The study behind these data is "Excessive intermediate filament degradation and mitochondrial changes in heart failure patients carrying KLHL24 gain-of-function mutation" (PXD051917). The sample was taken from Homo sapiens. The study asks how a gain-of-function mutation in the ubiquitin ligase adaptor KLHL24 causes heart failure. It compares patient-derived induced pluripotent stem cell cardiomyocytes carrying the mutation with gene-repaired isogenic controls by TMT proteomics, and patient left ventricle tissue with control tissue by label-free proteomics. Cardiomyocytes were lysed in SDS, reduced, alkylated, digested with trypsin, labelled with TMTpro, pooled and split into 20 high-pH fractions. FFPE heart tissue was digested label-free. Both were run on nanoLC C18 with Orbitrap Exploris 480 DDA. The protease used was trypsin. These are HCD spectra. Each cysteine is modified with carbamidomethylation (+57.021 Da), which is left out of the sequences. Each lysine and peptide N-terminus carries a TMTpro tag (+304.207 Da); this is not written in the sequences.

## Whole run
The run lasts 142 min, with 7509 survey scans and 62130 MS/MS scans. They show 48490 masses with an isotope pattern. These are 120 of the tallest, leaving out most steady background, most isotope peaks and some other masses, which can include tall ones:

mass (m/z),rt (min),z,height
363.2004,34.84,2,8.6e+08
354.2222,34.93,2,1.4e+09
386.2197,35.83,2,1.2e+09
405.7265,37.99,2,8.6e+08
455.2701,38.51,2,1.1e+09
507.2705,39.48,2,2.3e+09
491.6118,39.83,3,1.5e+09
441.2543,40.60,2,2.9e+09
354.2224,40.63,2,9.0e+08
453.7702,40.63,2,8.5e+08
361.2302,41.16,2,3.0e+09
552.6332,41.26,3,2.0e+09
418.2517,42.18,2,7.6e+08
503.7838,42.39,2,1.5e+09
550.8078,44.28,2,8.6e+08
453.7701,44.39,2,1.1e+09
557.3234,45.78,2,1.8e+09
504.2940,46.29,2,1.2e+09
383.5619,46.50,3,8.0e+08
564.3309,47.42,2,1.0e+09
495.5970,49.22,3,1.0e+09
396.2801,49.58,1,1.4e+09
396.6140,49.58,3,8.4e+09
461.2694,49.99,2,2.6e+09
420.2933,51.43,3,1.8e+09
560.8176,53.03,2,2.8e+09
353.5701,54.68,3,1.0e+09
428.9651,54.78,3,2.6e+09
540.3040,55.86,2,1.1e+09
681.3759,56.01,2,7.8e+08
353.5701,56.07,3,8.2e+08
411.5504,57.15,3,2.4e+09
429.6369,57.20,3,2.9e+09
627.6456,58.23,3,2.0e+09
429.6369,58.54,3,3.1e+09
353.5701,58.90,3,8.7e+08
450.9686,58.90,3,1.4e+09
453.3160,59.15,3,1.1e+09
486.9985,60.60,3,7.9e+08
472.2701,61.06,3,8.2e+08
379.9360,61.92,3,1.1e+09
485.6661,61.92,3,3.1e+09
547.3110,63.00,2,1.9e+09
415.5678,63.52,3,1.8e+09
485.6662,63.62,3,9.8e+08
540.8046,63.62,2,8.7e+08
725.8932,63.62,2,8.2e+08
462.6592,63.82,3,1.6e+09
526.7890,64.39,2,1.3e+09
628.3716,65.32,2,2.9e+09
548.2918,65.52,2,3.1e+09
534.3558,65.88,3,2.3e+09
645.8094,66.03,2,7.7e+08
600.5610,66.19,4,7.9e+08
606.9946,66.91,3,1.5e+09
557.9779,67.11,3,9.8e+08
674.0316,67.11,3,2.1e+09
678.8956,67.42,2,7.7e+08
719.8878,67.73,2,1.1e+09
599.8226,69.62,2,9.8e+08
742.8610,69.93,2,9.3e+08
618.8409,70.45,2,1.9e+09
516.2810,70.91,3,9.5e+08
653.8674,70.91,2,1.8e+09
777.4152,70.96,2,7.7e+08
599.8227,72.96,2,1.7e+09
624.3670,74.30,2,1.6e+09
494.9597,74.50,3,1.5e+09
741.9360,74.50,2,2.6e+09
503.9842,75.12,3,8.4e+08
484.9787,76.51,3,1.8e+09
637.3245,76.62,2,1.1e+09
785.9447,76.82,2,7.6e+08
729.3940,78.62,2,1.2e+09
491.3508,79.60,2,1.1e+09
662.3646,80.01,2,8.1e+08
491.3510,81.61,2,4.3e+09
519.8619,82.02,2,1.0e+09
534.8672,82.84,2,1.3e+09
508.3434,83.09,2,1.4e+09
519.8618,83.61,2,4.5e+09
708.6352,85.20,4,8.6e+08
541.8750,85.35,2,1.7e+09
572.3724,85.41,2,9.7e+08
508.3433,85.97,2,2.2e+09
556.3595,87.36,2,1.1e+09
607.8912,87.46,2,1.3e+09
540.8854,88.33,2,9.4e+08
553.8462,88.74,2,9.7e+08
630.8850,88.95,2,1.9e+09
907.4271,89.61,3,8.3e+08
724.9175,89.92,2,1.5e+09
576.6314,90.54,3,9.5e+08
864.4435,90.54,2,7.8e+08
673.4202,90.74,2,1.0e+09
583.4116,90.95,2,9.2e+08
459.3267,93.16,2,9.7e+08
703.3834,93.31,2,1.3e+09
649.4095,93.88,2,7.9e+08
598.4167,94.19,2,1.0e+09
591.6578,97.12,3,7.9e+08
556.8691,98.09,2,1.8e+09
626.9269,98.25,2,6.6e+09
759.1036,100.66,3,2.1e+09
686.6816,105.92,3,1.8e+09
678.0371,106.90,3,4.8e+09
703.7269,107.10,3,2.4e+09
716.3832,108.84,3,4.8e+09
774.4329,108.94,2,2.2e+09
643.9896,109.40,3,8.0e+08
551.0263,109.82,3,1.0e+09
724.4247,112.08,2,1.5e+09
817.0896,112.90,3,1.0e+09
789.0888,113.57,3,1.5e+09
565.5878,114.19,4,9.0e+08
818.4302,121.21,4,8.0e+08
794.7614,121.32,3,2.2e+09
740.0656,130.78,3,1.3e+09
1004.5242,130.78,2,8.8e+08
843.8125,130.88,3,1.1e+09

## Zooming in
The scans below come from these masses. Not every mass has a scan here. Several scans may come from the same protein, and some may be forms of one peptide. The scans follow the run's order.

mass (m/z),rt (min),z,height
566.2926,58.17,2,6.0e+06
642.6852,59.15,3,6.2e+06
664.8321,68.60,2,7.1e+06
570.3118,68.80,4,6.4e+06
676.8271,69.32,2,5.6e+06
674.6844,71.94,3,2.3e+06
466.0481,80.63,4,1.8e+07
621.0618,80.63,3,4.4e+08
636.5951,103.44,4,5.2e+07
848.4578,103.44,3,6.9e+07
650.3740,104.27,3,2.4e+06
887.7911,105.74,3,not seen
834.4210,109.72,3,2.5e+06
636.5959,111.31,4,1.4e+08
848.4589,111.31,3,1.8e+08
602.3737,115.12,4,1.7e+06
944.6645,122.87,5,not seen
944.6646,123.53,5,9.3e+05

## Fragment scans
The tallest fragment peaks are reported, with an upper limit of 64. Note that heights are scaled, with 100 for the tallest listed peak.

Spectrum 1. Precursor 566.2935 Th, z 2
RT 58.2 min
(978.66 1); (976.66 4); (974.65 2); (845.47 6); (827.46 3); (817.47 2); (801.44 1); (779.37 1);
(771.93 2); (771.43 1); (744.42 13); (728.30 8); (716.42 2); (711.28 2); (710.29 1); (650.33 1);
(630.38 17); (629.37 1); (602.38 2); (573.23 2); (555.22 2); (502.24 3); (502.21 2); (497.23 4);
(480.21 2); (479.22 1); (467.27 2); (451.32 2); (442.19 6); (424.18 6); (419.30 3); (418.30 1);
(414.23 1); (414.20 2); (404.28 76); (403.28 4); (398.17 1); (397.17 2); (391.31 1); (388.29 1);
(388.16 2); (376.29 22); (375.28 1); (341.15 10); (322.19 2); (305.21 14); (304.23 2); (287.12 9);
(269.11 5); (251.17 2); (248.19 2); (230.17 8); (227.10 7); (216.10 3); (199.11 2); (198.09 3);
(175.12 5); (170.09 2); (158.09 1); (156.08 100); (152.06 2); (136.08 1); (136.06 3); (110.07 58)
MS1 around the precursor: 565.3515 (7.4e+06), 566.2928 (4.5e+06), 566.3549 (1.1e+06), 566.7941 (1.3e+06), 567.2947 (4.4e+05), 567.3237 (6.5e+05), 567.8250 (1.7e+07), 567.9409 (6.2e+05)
Candidate peptides: {"VPENTMH": "95%"}
From: Alpha-actinin-1 (ACTN1, P12814)
Ions assigned: [(110.07, "Imm-H"), (156.08, "y(1)"), (198.09, "internal-NT-H2O"), (199.11, "internal-PE-CO"), (216.10, "internal-NT"), (227.10, "internal-PE"), (269.11, "y(2)-H2O"), (287.12, "y(2)"), (305.21, "intact tag"), (341.15, "internal-PEN"), (376.29, "a(1)"), (388.16, "y(3)"), (404.28, "b(1)"), (442.19, "internal-PENT"), (502.21, "y(4)"), (573.23, "internal-PENTM"), (602.38, "a(3)"), (630.38, "b(3)"), (710.29, "y(6)-H2O"), (711.28, "y(6)-NH3"), (716.42, "a(4)"), (728.30, "y(6)"), (744.42, "b(4)"), (817.47, "a(5)"), (827.46, "b(5)-H2O"), (845.47, "b(5)")]

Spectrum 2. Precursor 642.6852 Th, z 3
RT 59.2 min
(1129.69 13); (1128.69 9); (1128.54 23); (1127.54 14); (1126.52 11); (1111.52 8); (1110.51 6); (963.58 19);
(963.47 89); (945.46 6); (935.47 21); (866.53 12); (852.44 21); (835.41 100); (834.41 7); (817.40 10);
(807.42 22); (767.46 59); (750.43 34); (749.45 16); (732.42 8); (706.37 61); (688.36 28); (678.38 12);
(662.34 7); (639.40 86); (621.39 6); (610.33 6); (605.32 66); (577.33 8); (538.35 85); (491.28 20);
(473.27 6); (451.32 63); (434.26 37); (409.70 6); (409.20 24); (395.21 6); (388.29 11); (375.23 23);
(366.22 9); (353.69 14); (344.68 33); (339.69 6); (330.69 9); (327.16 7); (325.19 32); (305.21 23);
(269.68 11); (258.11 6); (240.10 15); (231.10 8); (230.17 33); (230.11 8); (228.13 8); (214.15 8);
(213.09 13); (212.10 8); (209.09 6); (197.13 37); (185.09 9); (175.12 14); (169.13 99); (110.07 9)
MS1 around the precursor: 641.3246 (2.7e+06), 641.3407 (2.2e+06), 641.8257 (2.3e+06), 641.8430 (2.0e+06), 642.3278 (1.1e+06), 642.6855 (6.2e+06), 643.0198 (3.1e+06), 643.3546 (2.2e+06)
Candidate peptides: {"EGNTEQPVQTSK": "99%"}
From: REST corepressor 3 (RCOR3, Q9P2K3)
Ions assigned: [(169.13, "internal-PV-CO"), (197.13, "internal-PV"), (212.10, "internal-QT-H2O"), (213.09, "internal-TE-H2O"), (228.13, "internal-VQ"), (230.11, "internal-QT"), (231.10, "internal-TE"), (240.10, "internal-EQ-H2O"), (258.11, "internal-EQ"), (269.68, "y(2)++"), (305.21, "intact tag"), (325.19, "internal-QPV"), (375.23, "y(4)-H2O++"), (434.26, "b(1)"), (451.32, "y(1)"), (473.27, "b(2)-H2O"), (491.28, "b(2)"), (538.35, "y(2)"), (577.33, "a(3)"), (605.32, "b(3)"), (621.39, "y(3)-H2O"), (639.40, "y(3)"), (678.38, "a(4)"), (688.36, "b(4)-H2O"), (706.37, "b(4)"), (749.45, "y(4)-H2O"), (750.43, "y(4)-NH3"), (767.46, "y(4)"), (807.42, "a(5)"), (817.40, "b(5)-H2O"), (835.41, "b(5)"), (866.53, "y(5)"), (935.47, "a(6)"), (945.46, "b(6)-H2O"), (963.47, "b(6)"), (963.58, "y(6)")]

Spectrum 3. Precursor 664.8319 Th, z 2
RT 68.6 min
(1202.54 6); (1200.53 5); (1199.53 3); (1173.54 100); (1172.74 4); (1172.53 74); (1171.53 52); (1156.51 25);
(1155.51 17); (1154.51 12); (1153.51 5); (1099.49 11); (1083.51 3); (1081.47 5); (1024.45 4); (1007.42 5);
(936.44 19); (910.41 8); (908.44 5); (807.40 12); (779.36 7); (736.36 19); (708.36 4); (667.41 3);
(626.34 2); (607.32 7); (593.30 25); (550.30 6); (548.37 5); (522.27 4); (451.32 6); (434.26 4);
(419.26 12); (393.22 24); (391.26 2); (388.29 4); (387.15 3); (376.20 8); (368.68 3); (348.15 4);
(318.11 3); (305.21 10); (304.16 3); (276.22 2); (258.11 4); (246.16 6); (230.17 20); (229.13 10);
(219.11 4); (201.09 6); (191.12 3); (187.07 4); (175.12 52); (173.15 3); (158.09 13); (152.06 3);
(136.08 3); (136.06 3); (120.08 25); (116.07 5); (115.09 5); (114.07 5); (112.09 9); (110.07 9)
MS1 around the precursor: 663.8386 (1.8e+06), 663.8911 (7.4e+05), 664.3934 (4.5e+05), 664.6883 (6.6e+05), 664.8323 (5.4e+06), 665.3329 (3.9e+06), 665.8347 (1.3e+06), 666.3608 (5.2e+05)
Candidate peptides: {"NMGEAEFAR": "99%"}
From: a variant or close relative of Alpha-actinin-1 (ACTN1, P12814)
Ions assigned: [(112.09, "Imm-R-NH3"), (120.08, "Imm-F"), (158.09, "y(1)-NH3"), (175.12, "y(1)"), (229.13, "y(2)-NH3"), (246.16, "y(2)"), (258.11, "internal-GEA"), (305.21, "intact tag"), (318.11, "internal-MGE"), (348.15, "internal-AEF"), (376.20, "y(3)-NH3"), (387.15, "internal-GEAE"), (391.26, "a(1)"), (393.22, "y(3)"), (419.26, "b(1)"), (522.27, "y(4)"), (550.30, "b(2)"), (593.30, "y(5)"), (607.32, "b(3)"), (708.36, "a(4)"), (736.36, "b(4)"), (779.36, "y(7)"), (807.40, "b(5)"), (908.44, "a(6)"), (910.41, "y(8)"), (936.44, "b(6)"), (1083.51, "b(7)")]

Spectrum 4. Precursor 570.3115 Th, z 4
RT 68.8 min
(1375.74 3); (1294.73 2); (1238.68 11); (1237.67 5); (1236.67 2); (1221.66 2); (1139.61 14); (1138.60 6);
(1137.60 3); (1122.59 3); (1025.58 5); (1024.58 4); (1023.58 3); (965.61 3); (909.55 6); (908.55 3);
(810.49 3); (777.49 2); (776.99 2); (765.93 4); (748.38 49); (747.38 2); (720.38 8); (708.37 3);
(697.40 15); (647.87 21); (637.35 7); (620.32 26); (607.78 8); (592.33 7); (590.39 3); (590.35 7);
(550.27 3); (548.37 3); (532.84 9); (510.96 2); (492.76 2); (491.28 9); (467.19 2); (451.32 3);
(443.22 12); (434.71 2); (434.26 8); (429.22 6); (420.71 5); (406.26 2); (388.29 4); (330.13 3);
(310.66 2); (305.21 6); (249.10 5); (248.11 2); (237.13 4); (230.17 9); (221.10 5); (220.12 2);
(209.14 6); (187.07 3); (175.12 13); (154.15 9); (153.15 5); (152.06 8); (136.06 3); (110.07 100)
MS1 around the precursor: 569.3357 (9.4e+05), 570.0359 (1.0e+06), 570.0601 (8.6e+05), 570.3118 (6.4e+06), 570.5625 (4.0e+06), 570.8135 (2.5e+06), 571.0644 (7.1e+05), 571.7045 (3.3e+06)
Candidate peptides: {"EGEQHVDDVSSALKR": "99%"}
From: Arf-GAP with Rho-GAP domain, ANK repeat and PH domain-containing protein 1 (ARAP1, Q96P48)
Ions assigned: [(110.07, "Imm-H"), (175.12, "y(1)"), (187.07, "internal-GE"), (209.14, "internal-HV-CO"), (237.13, "internal-HV"), (305.21, "intact tag"), (330.13, "internal-VDD"), (406.26, "a(1)"), (434.26, "b(1)"), (434.71, "b(5)-NH3++"), (443.22, "b(5)++"), (467.19, "internal-HVDD"), (491.28, "b(2)"), (492.76, "b(6)++"), (510.96, "y(11)+++"), (532.84, "y(7)++"), (550.27, "b(7)++"), (590.35, "y(8)++"), (590.39, "y(2)-NH3"), (592.33, "a(3)"), (607.78, "b(8)++"), (620.32, "b(3)"), (647.87, "y(9)++"), (697.40, "y(10)++"), (720.38, "a(4)"), (748.38, "b(4)"), (765.93, "y(11)++"), (965.61, "y(6)"), (1139.61, "prec++"), (1294.73, "y(9)")]

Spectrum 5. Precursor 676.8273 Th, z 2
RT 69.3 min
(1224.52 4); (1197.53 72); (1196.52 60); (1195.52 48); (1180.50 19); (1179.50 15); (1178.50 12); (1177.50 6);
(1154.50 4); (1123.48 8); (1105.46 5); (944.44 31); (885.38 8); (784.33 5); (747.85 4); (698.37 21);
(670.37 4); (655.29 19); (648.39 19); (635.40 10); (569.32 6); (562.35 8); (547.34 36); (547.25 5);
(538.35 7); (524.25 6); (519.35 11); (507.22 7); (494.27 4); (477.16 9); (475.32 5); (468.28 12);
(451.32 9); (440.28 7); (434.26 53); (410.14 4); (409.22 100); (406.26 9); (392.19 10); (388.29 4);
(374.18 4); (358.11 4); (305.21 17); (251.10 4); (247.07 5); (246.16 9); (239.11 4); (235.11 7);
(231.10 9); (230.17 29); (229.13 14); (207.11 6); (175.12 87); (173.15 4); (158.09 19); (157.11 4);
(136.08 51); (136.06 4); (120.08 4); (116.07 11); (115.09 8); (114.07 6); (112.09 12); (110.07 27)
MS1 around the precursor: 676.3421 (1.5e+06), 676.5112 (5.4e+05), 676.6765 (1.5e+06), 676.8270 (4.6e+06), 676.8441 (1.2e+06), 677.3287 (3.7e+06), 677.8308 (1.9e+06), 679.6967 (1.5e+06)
Candidate peptides: {"YTEMDYAR": "99%"}
From: mRNA turnover protein 4 homolog (MRTO4, Q9UKD2)
Ions assigned: [(112.09, "Imm-R-NH3"), (136.08, "Imm-Y"), (157.11, "y(1)-H2O"), (158.09, "y(1)-NH3"), (175.12, "y(1)"), (207.11, "internal-YA-CO"), (229.13, "y(2)-NH3"), (231.10, "internal-TE"), (235.11, "internal-YA"), (246.16, "y(2)"), (247.07, "internal-MD"), (305.21, "intact tag"), (392.19, "y(3)-NH3"), (409.22, "y(3)"), (410.14, "internal-MDY"), (440.28, "a(1)"), (468.28, "b(1)"), (477.16, "internal-TEMD"), (507.22, "y(4)-NH3"), (524.25, "y(4)"), (569.32, "b(2)"), (655.29, "y(5)"), (670.37, "a(3)"), (698.37, "b(3)"), (784.33, "y(6)"), (885.38, "y(7)"), (944.44, "b(5)")]

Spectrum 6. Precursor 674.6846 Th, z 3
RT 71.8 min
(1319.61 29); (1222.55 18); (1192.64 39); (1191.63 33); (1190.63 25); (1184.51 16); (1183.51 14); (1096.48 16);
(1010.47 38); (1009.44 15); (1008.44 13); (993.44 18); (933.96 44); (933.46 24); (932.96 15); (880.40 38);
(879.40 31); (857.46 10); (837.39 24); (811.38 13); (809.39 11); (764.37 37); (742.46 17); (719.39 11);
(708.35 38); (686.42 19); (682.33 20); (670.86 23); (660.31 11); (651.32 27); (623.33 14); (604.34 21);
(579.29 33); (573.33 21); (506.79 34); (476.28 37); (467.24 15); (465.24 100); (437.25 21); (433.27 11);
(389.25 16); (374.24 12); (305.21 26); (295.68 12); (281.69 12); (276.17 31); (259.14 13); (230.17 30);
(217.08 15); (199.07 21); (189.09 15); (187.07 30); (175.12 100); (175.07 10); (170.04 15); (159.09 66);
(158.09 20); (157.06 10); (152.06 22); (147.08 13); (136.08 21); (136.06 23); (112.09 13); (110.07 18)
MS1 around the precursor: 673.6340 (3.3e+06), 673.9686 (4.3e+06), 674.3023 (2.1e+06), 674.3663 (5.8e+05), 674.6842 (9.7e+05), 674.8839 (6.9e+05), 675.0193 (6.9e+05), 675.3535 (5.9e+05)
Candidate peptides: {"RELPPDQAEYCIAR": "99%"}
From: Alpha-actinin-1 (ACTN1, P12814) (or a close relative)
Ions assigned: [(112.09, "Imm-R-NH3"), (136.08, "Imm-Y"), (158.09, "y(1)-NH3"), (175.12, "y(1)"), (295.68, "b(2)++"), (305.21, "intact tag"), (506.79, "b(6)++"), (573.33, "b(2)-NH3"), (660.31, "y(11)++"), (670.86, "b(9)++"), (682.33, "y(5)"), (686.42, "b(3)-NH3"), (811.38, "y(6)"), (993.44, "y(8)-NH3"), (1010.47, "y(8)"), (1222.55, "y(10)"), (1319.61, "y(11)")]
Further peaks fit a co-eluting peptide: CWGESSEDCQSLTR, 3+, precursor 673.63. Ions: y(2) 276.17, y(3) 389.25, y(4) 476.28, y(5) 604.34, b(2) 651.32, b(3) 708.35, y(6) 764.37, b(4) 837.39, y(7) 879.40, y(8) 1008.44

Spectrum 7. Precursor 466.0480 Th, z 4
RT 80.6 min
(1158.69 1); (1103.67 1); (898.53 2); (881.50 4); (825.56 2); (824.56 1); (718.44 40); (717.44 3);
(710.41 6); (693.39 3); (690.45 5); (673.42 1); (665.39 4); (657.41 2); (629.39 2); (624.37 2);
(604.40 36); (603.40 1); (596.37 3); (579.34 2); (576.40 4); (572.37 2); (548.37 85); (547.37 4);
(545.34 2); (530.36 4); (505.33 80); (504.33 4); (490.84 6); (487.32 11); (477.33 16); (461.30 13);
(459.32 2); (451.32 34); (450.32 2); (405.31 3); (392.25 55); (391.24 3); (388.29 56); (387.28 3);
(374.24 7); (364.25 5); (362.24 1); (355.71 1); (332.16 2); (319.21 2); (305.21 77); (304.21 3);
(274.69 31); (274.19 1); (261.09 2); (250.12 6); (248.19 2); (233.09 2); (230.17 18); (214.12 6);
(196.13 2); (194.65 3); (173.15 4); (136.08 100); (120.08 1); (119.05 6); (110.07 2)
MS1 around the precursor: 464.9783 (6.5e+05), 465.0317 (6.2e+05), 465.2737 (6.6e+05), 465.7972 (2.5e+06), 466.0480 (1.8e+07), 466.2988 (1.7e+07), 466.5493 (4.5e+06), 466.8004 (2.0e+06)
Candidate peptides: {"SIVNYKPK": "99%"}
From: Alpha-actinin-1 (ACTN1, P12814)
Ions assigned: [(136.08, "Imm-Y"), (214.12, "internal-VN"), (274.69, "y(2)++"), (305.21, "intact tag"), (364.25, "a(1)"), (392.25, "b(1)"), (451.32, "y(1)"), (477.33, "a(2)"), (487.32, "b(2)-H2O"), (490.84, "y(3)++"), (505.33, "b(2)"), (530.36, "y(2)-H2O"), (548.37, "y(2)"), (572.37, "y(4)++"), (576.40, "a(3)"), (596.37, "internal-YK"), (604.40, "b(3)"), (629.39, "y(5)++"), (657.41, "b(6)++"), (690.45, "a(4)"), (710.41, "internal-NYK"), (718.44, "b(4)"), (881.50, "b(5)")]

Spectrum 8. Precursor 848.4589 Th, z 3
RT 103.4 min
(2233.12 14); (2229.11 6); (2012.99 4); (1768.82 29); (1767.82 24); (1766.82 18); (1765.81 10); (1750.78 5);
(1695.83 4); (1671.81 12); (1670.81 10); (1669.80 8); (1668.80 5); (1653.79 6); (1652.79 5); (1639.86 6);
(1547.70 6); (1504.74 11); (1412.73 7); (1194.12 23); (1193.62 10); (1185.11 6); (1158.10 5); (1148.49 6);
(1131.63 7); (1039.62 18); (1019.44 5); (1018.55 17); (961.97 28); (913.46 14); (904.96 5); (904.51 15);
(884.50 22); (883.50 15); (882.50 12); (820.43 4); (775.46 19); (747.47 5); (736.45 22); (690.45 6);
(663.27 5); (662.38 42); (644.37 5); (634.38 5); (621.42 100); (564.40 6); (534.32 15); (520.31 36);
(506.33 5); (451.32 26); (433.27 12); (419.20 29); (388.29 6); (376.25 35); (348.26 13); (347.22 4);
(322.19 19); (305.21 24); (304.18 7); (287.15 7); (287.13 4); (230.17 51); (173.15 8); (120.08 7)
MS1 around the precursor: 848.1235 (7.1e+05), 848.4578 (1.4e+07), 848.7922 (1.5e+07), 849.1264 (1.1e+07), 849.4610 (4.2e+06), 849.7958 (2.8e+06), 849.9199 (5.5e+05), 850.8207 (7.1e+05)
Candidate peptides: {"AGTQIENIEEDFRDGLK": "99%"}
From: Alpha-actinin-1 (ACTN1, P12814)
Ions assigned: [(120.08, "Imm-F"), (287.13, "internal-GTQ"), (304.18, "internal-FR"), (305.21, "intact tag"), (348.26, "a(1)"), (376.25, "b(1)"), (419.20, "internal-DFR"), (433.27, "b(2)"), (451.32, "y(1)"), (506.33, "a(3)"), (520.31, "y(6)++"), (534.32, "b(3)"), (564.40, "y(2)"), (621.42, "y(3)"), (634.38, "a(4)"), (644.37, "b(4)-H2O"), (662.38, "b(4)"), (736.45, "y(4)"), (747.47, "a(5)"), (775.46, "b(5)"), (820.43, "y(11)++"), (904.51, "b(6)"), (961.97, "b(14)++"), (1018.55, "b(7)"), (1039.62, "y(6)"), (1131.63, "b(8)"), (1412.73, "y(9)"), (1504.74, "b(11)"), (1639.86, "y(11)")]

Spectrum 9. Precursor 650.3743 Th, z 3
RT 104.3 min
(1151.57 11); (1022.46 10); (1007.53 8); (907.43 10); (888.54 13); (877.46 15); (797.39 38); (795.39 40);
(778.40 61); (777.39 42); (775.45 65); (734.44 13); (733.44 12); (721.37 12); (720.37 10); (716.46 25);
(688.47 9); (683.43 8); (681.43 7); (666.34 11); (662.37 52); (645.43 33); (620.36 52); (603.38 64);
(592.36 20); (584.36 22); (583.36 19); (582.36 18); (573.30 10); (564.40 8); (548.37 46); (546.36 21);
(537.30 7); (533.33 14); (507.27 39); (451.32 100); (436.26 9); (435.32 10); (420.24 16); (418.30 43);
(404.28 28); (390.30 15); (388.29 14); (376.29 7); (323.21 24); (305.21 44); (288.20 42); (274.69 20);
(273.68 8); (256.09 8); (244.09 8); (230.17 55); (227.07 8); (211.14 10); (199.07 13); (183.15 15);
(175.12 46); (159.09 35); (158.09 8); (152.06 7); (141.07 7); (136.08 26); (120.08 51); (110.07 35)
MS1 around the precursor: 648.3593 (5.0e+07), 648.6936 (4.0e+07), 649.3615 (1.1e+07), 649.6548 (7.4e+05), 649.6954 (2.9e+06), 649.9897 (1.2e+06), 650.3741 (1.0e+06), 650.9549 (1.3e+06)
Candidate peptides: {"VEELIESEAPPK": "99%"}
From: Protein ARK2N (ARK2N, Q96B23)
Ions assigned: [(274.69, "y(2)++"), (305.21, "intact tag"), (323.21, "y(3)++"), (376.29, "a(1)"), (404.28, "b(1)"), (451.32, "y(1)"), (533.33, "b(2)"), (548.37, "y(2)"), (645.43, "y(3)"), (662.37, "b(3)"), (716.46, "y(4)"), (775.45, "b(4)"), (888.54, "b(5)")]

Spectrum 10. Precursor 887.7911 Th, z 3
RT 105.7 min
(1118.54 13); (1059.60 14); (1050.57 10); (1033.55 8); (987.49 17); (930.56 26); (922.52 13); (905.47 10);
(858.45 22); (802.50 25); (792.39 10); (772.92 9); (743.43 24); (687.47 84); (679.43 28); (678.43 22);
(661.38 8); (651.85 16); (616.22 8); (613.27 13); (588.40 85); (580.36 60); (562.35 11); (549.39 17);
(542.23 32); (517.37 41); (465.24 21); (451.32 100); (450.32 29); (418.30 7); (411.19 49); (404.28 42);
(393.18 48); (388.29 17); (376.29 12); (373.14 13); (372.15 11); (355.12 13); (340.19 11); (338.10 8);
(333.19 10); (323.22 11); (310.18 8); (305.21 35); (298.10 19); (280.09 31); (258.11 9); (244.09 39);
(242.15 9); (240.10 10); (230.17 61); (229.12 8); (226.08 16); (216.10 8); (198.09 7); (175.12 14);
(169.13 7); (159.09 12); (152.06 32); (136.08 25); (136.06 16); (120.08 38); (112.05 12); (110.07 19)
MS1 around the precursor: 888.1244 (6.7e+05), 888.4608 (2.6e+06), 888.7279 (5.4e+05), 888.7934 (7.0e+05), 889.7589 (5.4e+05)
Candidate peptides: {"VLAVN(+0.98)QENEQLMEDYEK": "99%"}
From: Alpha-actinin-1 (ACTN1, P12814)
Ions assigned: [(136.08, "Imm-Y"), (216.10, "internal-N(+0.98)Q-CO"), (240.10, "internal-QE-H2O"), (242.15, "internal-QL"), (244.09, "internal-N(+0.98)Q"), (258.11, "internal-QE"), (305.21, "intact tag"), (355.12, "internal-N(+0.98)QE-H2O"), (372.15, "internal-QEN"), (373.14, "internal-N(+0.98)QE"), (376.29, "a(1)"), (404.28, "b(1)"), (451.32, "y(1)"), (517.37, "b(2)"), (562.35, "y(2)-H2O"), (580.36, "y(2)"), (588.40, "b(3)"), (687.47, "b(4)"), (743.43, "y(3)"), (802.50, "b(5)"), (858.45, "y(4)"), (930.56, "b(6)"), (987.49, "y(5)"), (1059.60, "b(7)"), (1118.54, "y(6)")]

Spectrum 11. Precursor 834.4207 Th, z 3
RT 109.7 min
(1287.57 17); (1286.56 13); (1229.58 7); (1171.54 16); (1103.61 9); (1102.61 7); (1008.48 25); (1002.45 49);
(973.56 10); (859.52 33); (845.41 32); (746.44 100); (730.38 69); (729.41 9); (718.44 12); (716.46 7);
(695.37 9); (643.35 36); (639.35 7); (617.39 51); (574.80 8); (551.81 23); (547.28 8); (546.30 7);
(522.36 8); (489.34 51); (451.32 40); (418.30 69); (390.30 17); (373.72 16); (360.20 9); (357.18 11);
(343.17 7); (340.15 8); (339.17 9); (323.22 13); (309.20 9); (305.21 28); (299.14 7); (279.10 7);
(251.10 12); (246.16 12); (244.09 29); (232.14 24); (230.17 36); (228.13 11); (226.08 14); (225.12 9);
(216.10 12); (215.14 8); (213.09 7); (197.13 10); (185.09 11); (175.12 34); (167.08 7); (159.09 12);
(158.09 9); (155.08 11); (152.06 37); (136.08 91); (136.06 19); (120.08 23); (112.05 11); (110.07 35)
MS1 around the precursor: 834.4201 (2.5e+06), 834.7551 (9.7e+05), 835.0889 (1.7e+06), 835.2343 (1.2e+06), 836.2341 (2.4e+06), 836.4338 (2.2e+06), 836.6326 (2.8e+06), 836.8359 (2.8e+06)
Candidate peptides: {"IAQELNELDYYDSPSVNAR": "99%"}
From: Alpha-actinin-1 (ACTN1, P12814)
Ions assigned: [(136.08, "Imm-Y"), (158.09, "y(1)-NH3"), (167.08, "internal-SP-H2O"), (175.12, "y(1)"), (185.09, "internal-SP"), (216.10, "internal-NE-CO"), (226.08, "internal-NE-H2O"), (228.13, "internal-LN"), (244.09, "internal-NE"), (246.16, "y(2)"), (251.10, "internal-DY-CO"), (279.10, "internal-DY"), (305.21, "intact tag"), (339.17, "internal-ELN-H2O"), (343.17, "y(3)-NH3"), (357.18, "internal-ELN"), (360.20, "y(3)"), (390.30, "a(1)"), (418.30, "b(1)"), (489.34, "b(2)"), (546.30, "y(5)"), (617.39, "b(3)"), (643.35, "y(6)"), (718.44, "a(4)"), (729.41, "b(4)-NH3"), (730.38, "y(7)"), (746.44, "b(4)"), (845.41, "y(8)"), (859.52, "b(5)"), (973.56, "b(6)"), (1008.48, "y(9)"), (1102.61, "b(7)"), (1103.61, "b(7) isotope"), (1171.54, "y(10)"), (1286.56, "y(11)"), (1287.57, "y(11) isotope")]

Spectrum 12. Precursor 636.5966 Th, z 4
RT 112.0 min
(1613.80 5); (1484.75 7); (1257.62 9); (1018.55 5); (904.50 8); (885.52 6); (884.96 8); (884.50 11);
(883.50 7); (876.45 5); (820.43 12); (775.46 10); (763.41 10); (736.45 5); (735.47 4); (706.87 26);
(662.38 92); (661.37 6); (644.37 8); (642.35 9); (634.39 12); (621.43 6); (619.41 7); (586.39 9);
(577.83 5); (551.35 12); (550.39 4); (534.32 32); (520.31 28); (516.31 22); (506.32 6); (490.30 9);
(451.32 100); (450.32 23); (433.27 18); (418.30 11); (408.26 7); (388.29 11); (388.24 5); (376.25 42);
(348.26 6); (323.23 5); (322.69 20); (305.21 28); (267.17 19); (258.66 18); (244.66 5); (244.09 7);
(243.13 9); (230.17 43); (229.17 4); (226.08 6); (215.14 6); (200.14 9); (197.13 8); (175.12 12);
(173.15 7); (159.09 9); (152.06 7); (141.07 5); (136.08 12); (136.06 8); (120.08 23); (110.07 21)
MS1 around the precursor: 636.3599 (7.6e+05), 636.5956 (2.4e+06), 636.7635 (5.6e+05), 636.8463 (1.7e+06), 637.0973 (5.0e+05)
The same neutral mass as scan 8, at another charge, but 9 min later. Shared peaks include that scan's b(5), b(6), b(7), y(1), y(3), y(4), y(6)++ and y(11)++.
Candidate peptides: {"AGTQIENIEEDFRDGLK": "99%"}
From: Alpha-actinin-1 (ACTN1, P12814)
Ions assigned: [(120.08, "Imm-F"), (215.14, "internal-IE-CO"), (226.08, "internal-EN-H2O"), (243.13, "internal-IE"), (244.09, "internal-EN"), (305.21, "intact tag"), (348.26, "a(1)"), (376.25, "b(1)"), (433.27, "b(2)"), (451.32, "y(1)"), (506.32, "a(3)"), (516.31, "b(3)-H2O"), (520.31, "y(6)++"), (534.32, "b(3)"), (577.83, "y(7)++"), (621.43, "y(3)"), (634.39, "a(4)"), (642.35, "y(8)++"), (644.37, "b(4)-H2O"), (662.38, "b(4)"), (706.87, "y(9)++"), (736.45, "y(4)"), (763.41, "y(10)++"), (775.46, "b(5)"), (820.43, "y(11)++"), (876.45, "y(12)-NH3++"), (884.96, "y(12)++"), (904.50, "b(6)"), (1018.55, "b(7)")]

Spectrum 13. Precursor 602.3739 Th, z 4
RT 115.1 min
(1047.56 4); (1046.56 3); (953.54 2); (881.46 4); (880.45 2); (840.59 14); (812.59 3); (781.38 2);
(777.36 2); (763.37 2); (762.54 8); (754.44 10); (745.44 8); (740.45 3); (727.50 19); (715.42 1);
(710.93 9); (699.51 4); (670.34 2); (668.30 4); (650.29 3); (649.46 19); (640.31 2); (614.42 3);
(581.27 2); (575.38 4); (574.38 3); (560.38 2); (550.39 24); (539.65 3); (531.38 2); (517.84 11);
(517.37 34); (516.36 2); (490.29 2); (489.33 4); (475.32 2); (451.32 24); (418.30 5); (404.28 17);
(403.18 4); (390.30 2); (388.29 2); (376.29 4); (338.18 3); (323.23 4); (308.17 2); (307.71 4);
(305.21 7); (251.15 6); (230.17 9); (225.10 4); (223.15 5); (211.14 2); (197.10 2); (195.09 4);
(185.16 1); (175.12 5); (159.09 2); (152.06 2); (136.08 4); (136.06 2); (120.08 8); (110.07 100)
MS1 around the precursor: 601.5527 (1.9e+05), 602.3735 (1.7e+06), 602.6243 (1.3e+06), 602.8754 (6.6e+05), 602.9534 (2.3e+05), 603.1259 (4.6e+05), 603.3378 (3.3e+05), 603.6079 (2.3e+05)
Candidate peptides: {"VLPILHGLGTDSHLVVK": "99%"}
From: Arf-GAP with Rho-GAP domain, ANK repeat and PH domain-containing protein 1 (ARAP1, Q96P48)
Ions assigned: [(110.07, "Imm-H"), (195.09, "internal-HG"), (197.10, "internal-SH-CO"), (211.14, "internal-LP"), (223.15, "internal-LH-CO"), (225.10, "internal-SH"), (251.15, "internal-LH"), (305.21, "intact tag"), (308.17, "internal-LHG"), (338.18, "internal-SHL"), (376.29, "a(1)"), (404.28, "b(1)"), (451.32, "y(1)"), (489.33, "b(6)++"), (517.37, "b(2)"), (517.84, "b(7)++"), (550.39, "y(2)"), (574.38, "b(8)++"), (614.42, "b(3)"), (649.46, "y(3)"), (699.51, "a(4)"), (710.93, "b(11)++"), (715.42, "y(11)++"), (727.50, "b(4)"), (745.44, "b(12)-H2O++"), (754.44, "b(12)++"), (762.54, "y(4)"), (812.59, "a(5)"), (840.59, "b(5)")]

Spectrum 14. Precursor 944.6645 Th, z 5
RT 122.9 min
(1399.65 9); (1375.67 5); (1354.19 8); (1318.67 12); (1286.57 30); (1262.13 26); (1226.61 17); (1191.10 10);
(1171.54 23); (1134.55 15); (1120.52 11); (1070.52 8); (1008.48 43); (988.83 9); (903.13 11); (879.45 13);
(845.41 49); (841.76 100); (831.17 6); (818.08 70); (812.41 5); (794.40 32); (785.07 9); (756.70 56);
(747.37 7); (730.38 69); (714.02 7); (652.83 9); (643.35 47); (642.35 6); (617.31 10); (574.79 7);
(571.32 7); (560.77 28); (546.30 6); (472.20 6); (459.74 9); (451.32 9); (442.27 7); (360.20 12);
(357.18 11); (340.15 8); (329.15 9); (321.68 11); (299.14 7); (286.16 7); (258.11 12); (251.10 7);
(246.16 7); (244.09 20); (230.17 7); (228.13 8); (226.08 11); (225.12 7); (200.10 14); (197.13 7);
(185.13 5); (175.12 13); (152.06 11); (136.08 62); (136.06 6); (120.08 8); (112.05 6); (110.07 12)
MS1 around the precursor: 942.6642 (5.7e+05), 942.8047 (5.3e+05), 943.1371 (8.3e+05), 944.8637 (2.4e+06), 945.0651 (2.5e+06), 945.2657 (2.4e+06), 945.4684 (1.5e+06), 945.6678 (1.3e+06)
Against scan 11, this peptide measures about 2218.05 Da heavier. Recurring here: that scan's y(3), y(5), y(6), y(7), y(8), y(9), y(10) and y(11).
Candidate peptides: {"HEAFESDLAAHQDRVEQIAAIAQELNELDYYDSPSVNAR": "99%"}
From: Alpha-actinin-1 (ACTN1, P12814)
Ions assigned: [(110.07, "Imm-H"), (120.08, "Imm-F"), (136.08, "Imm-Y"), (175.12, "y(1)"), (185.13, "internal-LA"), (200.10, "internal-AQ"), (228.13, "internal-LN"), (244.09, "internal-QD"), (246.16, "y(2)"), (258.11, "internal-EQ"), (286.16, "b(2)++"), (321.68, "b(3)++"), (329.15, "internal-AQE"), (357.18, "internal-VEQ"), (360.20, "y(3)"), (442.27, "b(1)"), (459.74, "b(5)++"), (472.20, "internal-NELD"), (546.30, "y(5)"), (560.77, "b(7)++"), (571.32, "b(2)"), (617.31, "b(8)++"), (642.35, "b(3)"), (643.35, "y(6)"), (652.83, "b(9)++"), (714.02, "b(16)+++"), (730.38, "y(7)"), (756.70, "b(17)+++"), (794.40, "b(18)+++"), (818.08, "b(19)+++"), (841.76, "b(20)+++"), (845.41, "y(8)"), (879.45, "b(21)+++"), (903.13, "b(22)+++"), (988.83, "b(24)+++"), (1008.48, "y(9)"), (1070.52, "b(16)++"), (1120.52, "b(7)"), (1134.55, "b(17)++"), (1171.54, "y(10)"), (1191.10, "b(18)++"), (1226.61, "b(19)++"), (1262.13, "b(20)++"), (1286.57, "y(11)"), (1318.67, "b(21)++"), (1354.19, "b(22)++"), (1375.67, "b(10)"), (1399.65, "y(12)")]

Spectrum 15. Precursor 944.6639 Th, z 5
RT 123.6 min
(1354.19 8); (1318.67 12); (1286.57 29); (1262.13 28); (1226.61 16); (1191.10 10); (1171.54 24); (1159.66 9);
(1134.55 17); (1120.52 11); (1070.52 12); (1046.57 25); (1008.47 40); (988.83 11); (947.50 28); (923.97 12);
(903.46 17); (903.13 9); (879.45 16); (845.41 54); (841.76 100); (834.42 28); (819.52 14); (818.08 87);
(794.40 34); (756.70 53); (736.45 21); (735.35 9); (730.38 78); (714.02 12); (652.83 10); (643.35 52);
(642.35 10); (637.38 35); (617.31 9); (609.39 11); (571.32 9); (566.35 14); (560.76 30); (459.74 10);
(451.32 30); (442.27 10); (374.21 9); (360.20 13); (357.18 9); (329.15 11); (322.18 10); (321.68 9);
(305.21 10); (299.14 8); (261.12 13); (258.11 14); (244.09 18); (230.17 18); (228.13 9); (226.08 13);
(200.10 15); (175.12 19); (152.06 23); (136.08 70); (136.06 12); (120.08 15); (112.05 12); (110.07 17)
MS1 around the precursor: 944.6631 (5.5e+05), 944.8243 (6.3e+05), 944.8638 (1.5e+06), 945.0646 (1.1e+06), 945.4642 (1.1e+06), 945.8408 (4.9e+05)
The same precursor as scan 14. The peaks in common include scan 14's y(1), y(3), y(6), y(7), y(8), y(9), y(10) and y(11).
Candidate peptides: {"HEAFESDLAAHQDRVEQIAAIAQELNELDYYDSPSVNAR": "99%"}
From: Alpha-actinin-1 (ACTN1, P12814)
Ions assigned: [(110.07, "Imm-H"), (120.08, "Imm-F"), (136.08, "Imm-Y"), (175.12, "y(1)"), (200.10, "internal-AQ"), (228.13, "internal-LN"), (244.09, "internal-QD"), (258.11, "internal-EQ"), (305.21, "intact tag"), (321.68, "b(3)++"), (322.18, "y(6)++"), (329.15, "internal-AQE"), (357.18, "internal-VEQ"), (360.20, "y(3)"), (442.27, "b(1)"), (459.74, "b(5)++"), (560.76, "b(7)++"), (571.32, "b(2)"), (617.31, "b(8)++"), (642.35, "b(3)"), (643.35, "y(6)"), (652.83, "b(9)++"), (714.02, "b(16)+++"), (730.38, "y(7)"), (756.70, "b(17)+++"), (794.40, "b(18)+++"), (818.08, "b(19)+++"), (841.76, "b(20)+++"), (845.41, "y(8)"), (879.45, "b(21)+++"), (903.13, "b(22)+++"), (903.46, "b(22)+++ isotope"), (988.83, "b(24)+++"), (1008.47, "y(9)"), (1070.52, "b(16)++"), (1120.52, "b(7)"), (1134.55, "b(17)++"), (1171.54, "y(10)"), (1191.10, "b(18)++"), (1226.61, "b(19)++"), (1262.13, "b(20)++"), (1286.57, "y(11)"), (1318.67, "b(21)++"), (1354.19, "b(22)++")]

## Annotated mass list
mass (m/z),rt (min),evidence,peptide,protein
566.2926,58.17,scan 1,VPENTMH,ACTN1
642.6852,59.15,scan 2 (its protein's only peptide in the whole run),EGNTEQPVQTSK,RCOR3 (rests on one peptide)
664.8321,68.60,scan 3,NMGEAEFAR,a variant or close relative of ACTN1
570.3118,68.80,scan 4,EGEQHVDDVSSALKR,ARAP1
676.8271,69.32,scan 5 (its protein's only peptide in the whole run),YTEMDYAR,MRTO4 (rests on one peptide)
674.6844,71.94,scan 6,RELPPDQAEYCIAR,ACTN1 (or a close relative)
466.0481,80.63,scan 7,SIVNYKPK,ACTN1
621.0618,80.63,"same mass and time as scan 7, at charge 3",SIVNYKPK,ACTN1
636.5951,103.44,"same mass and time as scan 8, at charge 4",AGTQIENIEEDFRDGLK,ACTN1
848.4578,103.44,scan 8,AGTQIENIEEDFRDGLK,ACTN1
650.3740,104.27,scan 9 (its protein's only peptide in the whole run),VEELIESEAPPK,ARK2N (rests on one peptide)
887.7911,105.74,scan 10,VLAVN(+0.98)QENEQLMEDYEK,ACTN1
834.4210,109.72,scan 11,IAQELNELDYYDSPSVNAR,ACTN1
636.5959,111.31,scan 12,AGTQIENIEEDFRDGLK,ACTN1
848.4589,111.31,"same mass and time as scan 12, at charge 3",AGTQIENIEEDFRDGLK,ACTN1
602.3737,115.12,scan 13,VLPILHGLGTDSHLVVK,ARAP1
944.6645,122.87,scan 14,HEAFESDLAAHQDRVEQIAAIAQELNELDYYDSPSVNAR,ACTN1
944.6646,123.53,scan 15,HEAFESDLAAHQDRVEQIAAIAQELNELDYYDSPSVNAR,ACTN1

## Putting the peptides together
- Scans 1, 3, 6, 7, 8, 10, 11, 12, 14 and 15: 8 peptides of Alpha-actinin-1 (ACTN1, P12814) or of its close relatives.
- Scans 4 and 13: 2 peptides of Arf-GAP with Rho-GAP domain, ANK repeat and PH domain-containing protein 1 (ARAP1, Q96P48). These scans cover residues 1019-1033 and 1241-1257 of its 1450 residues.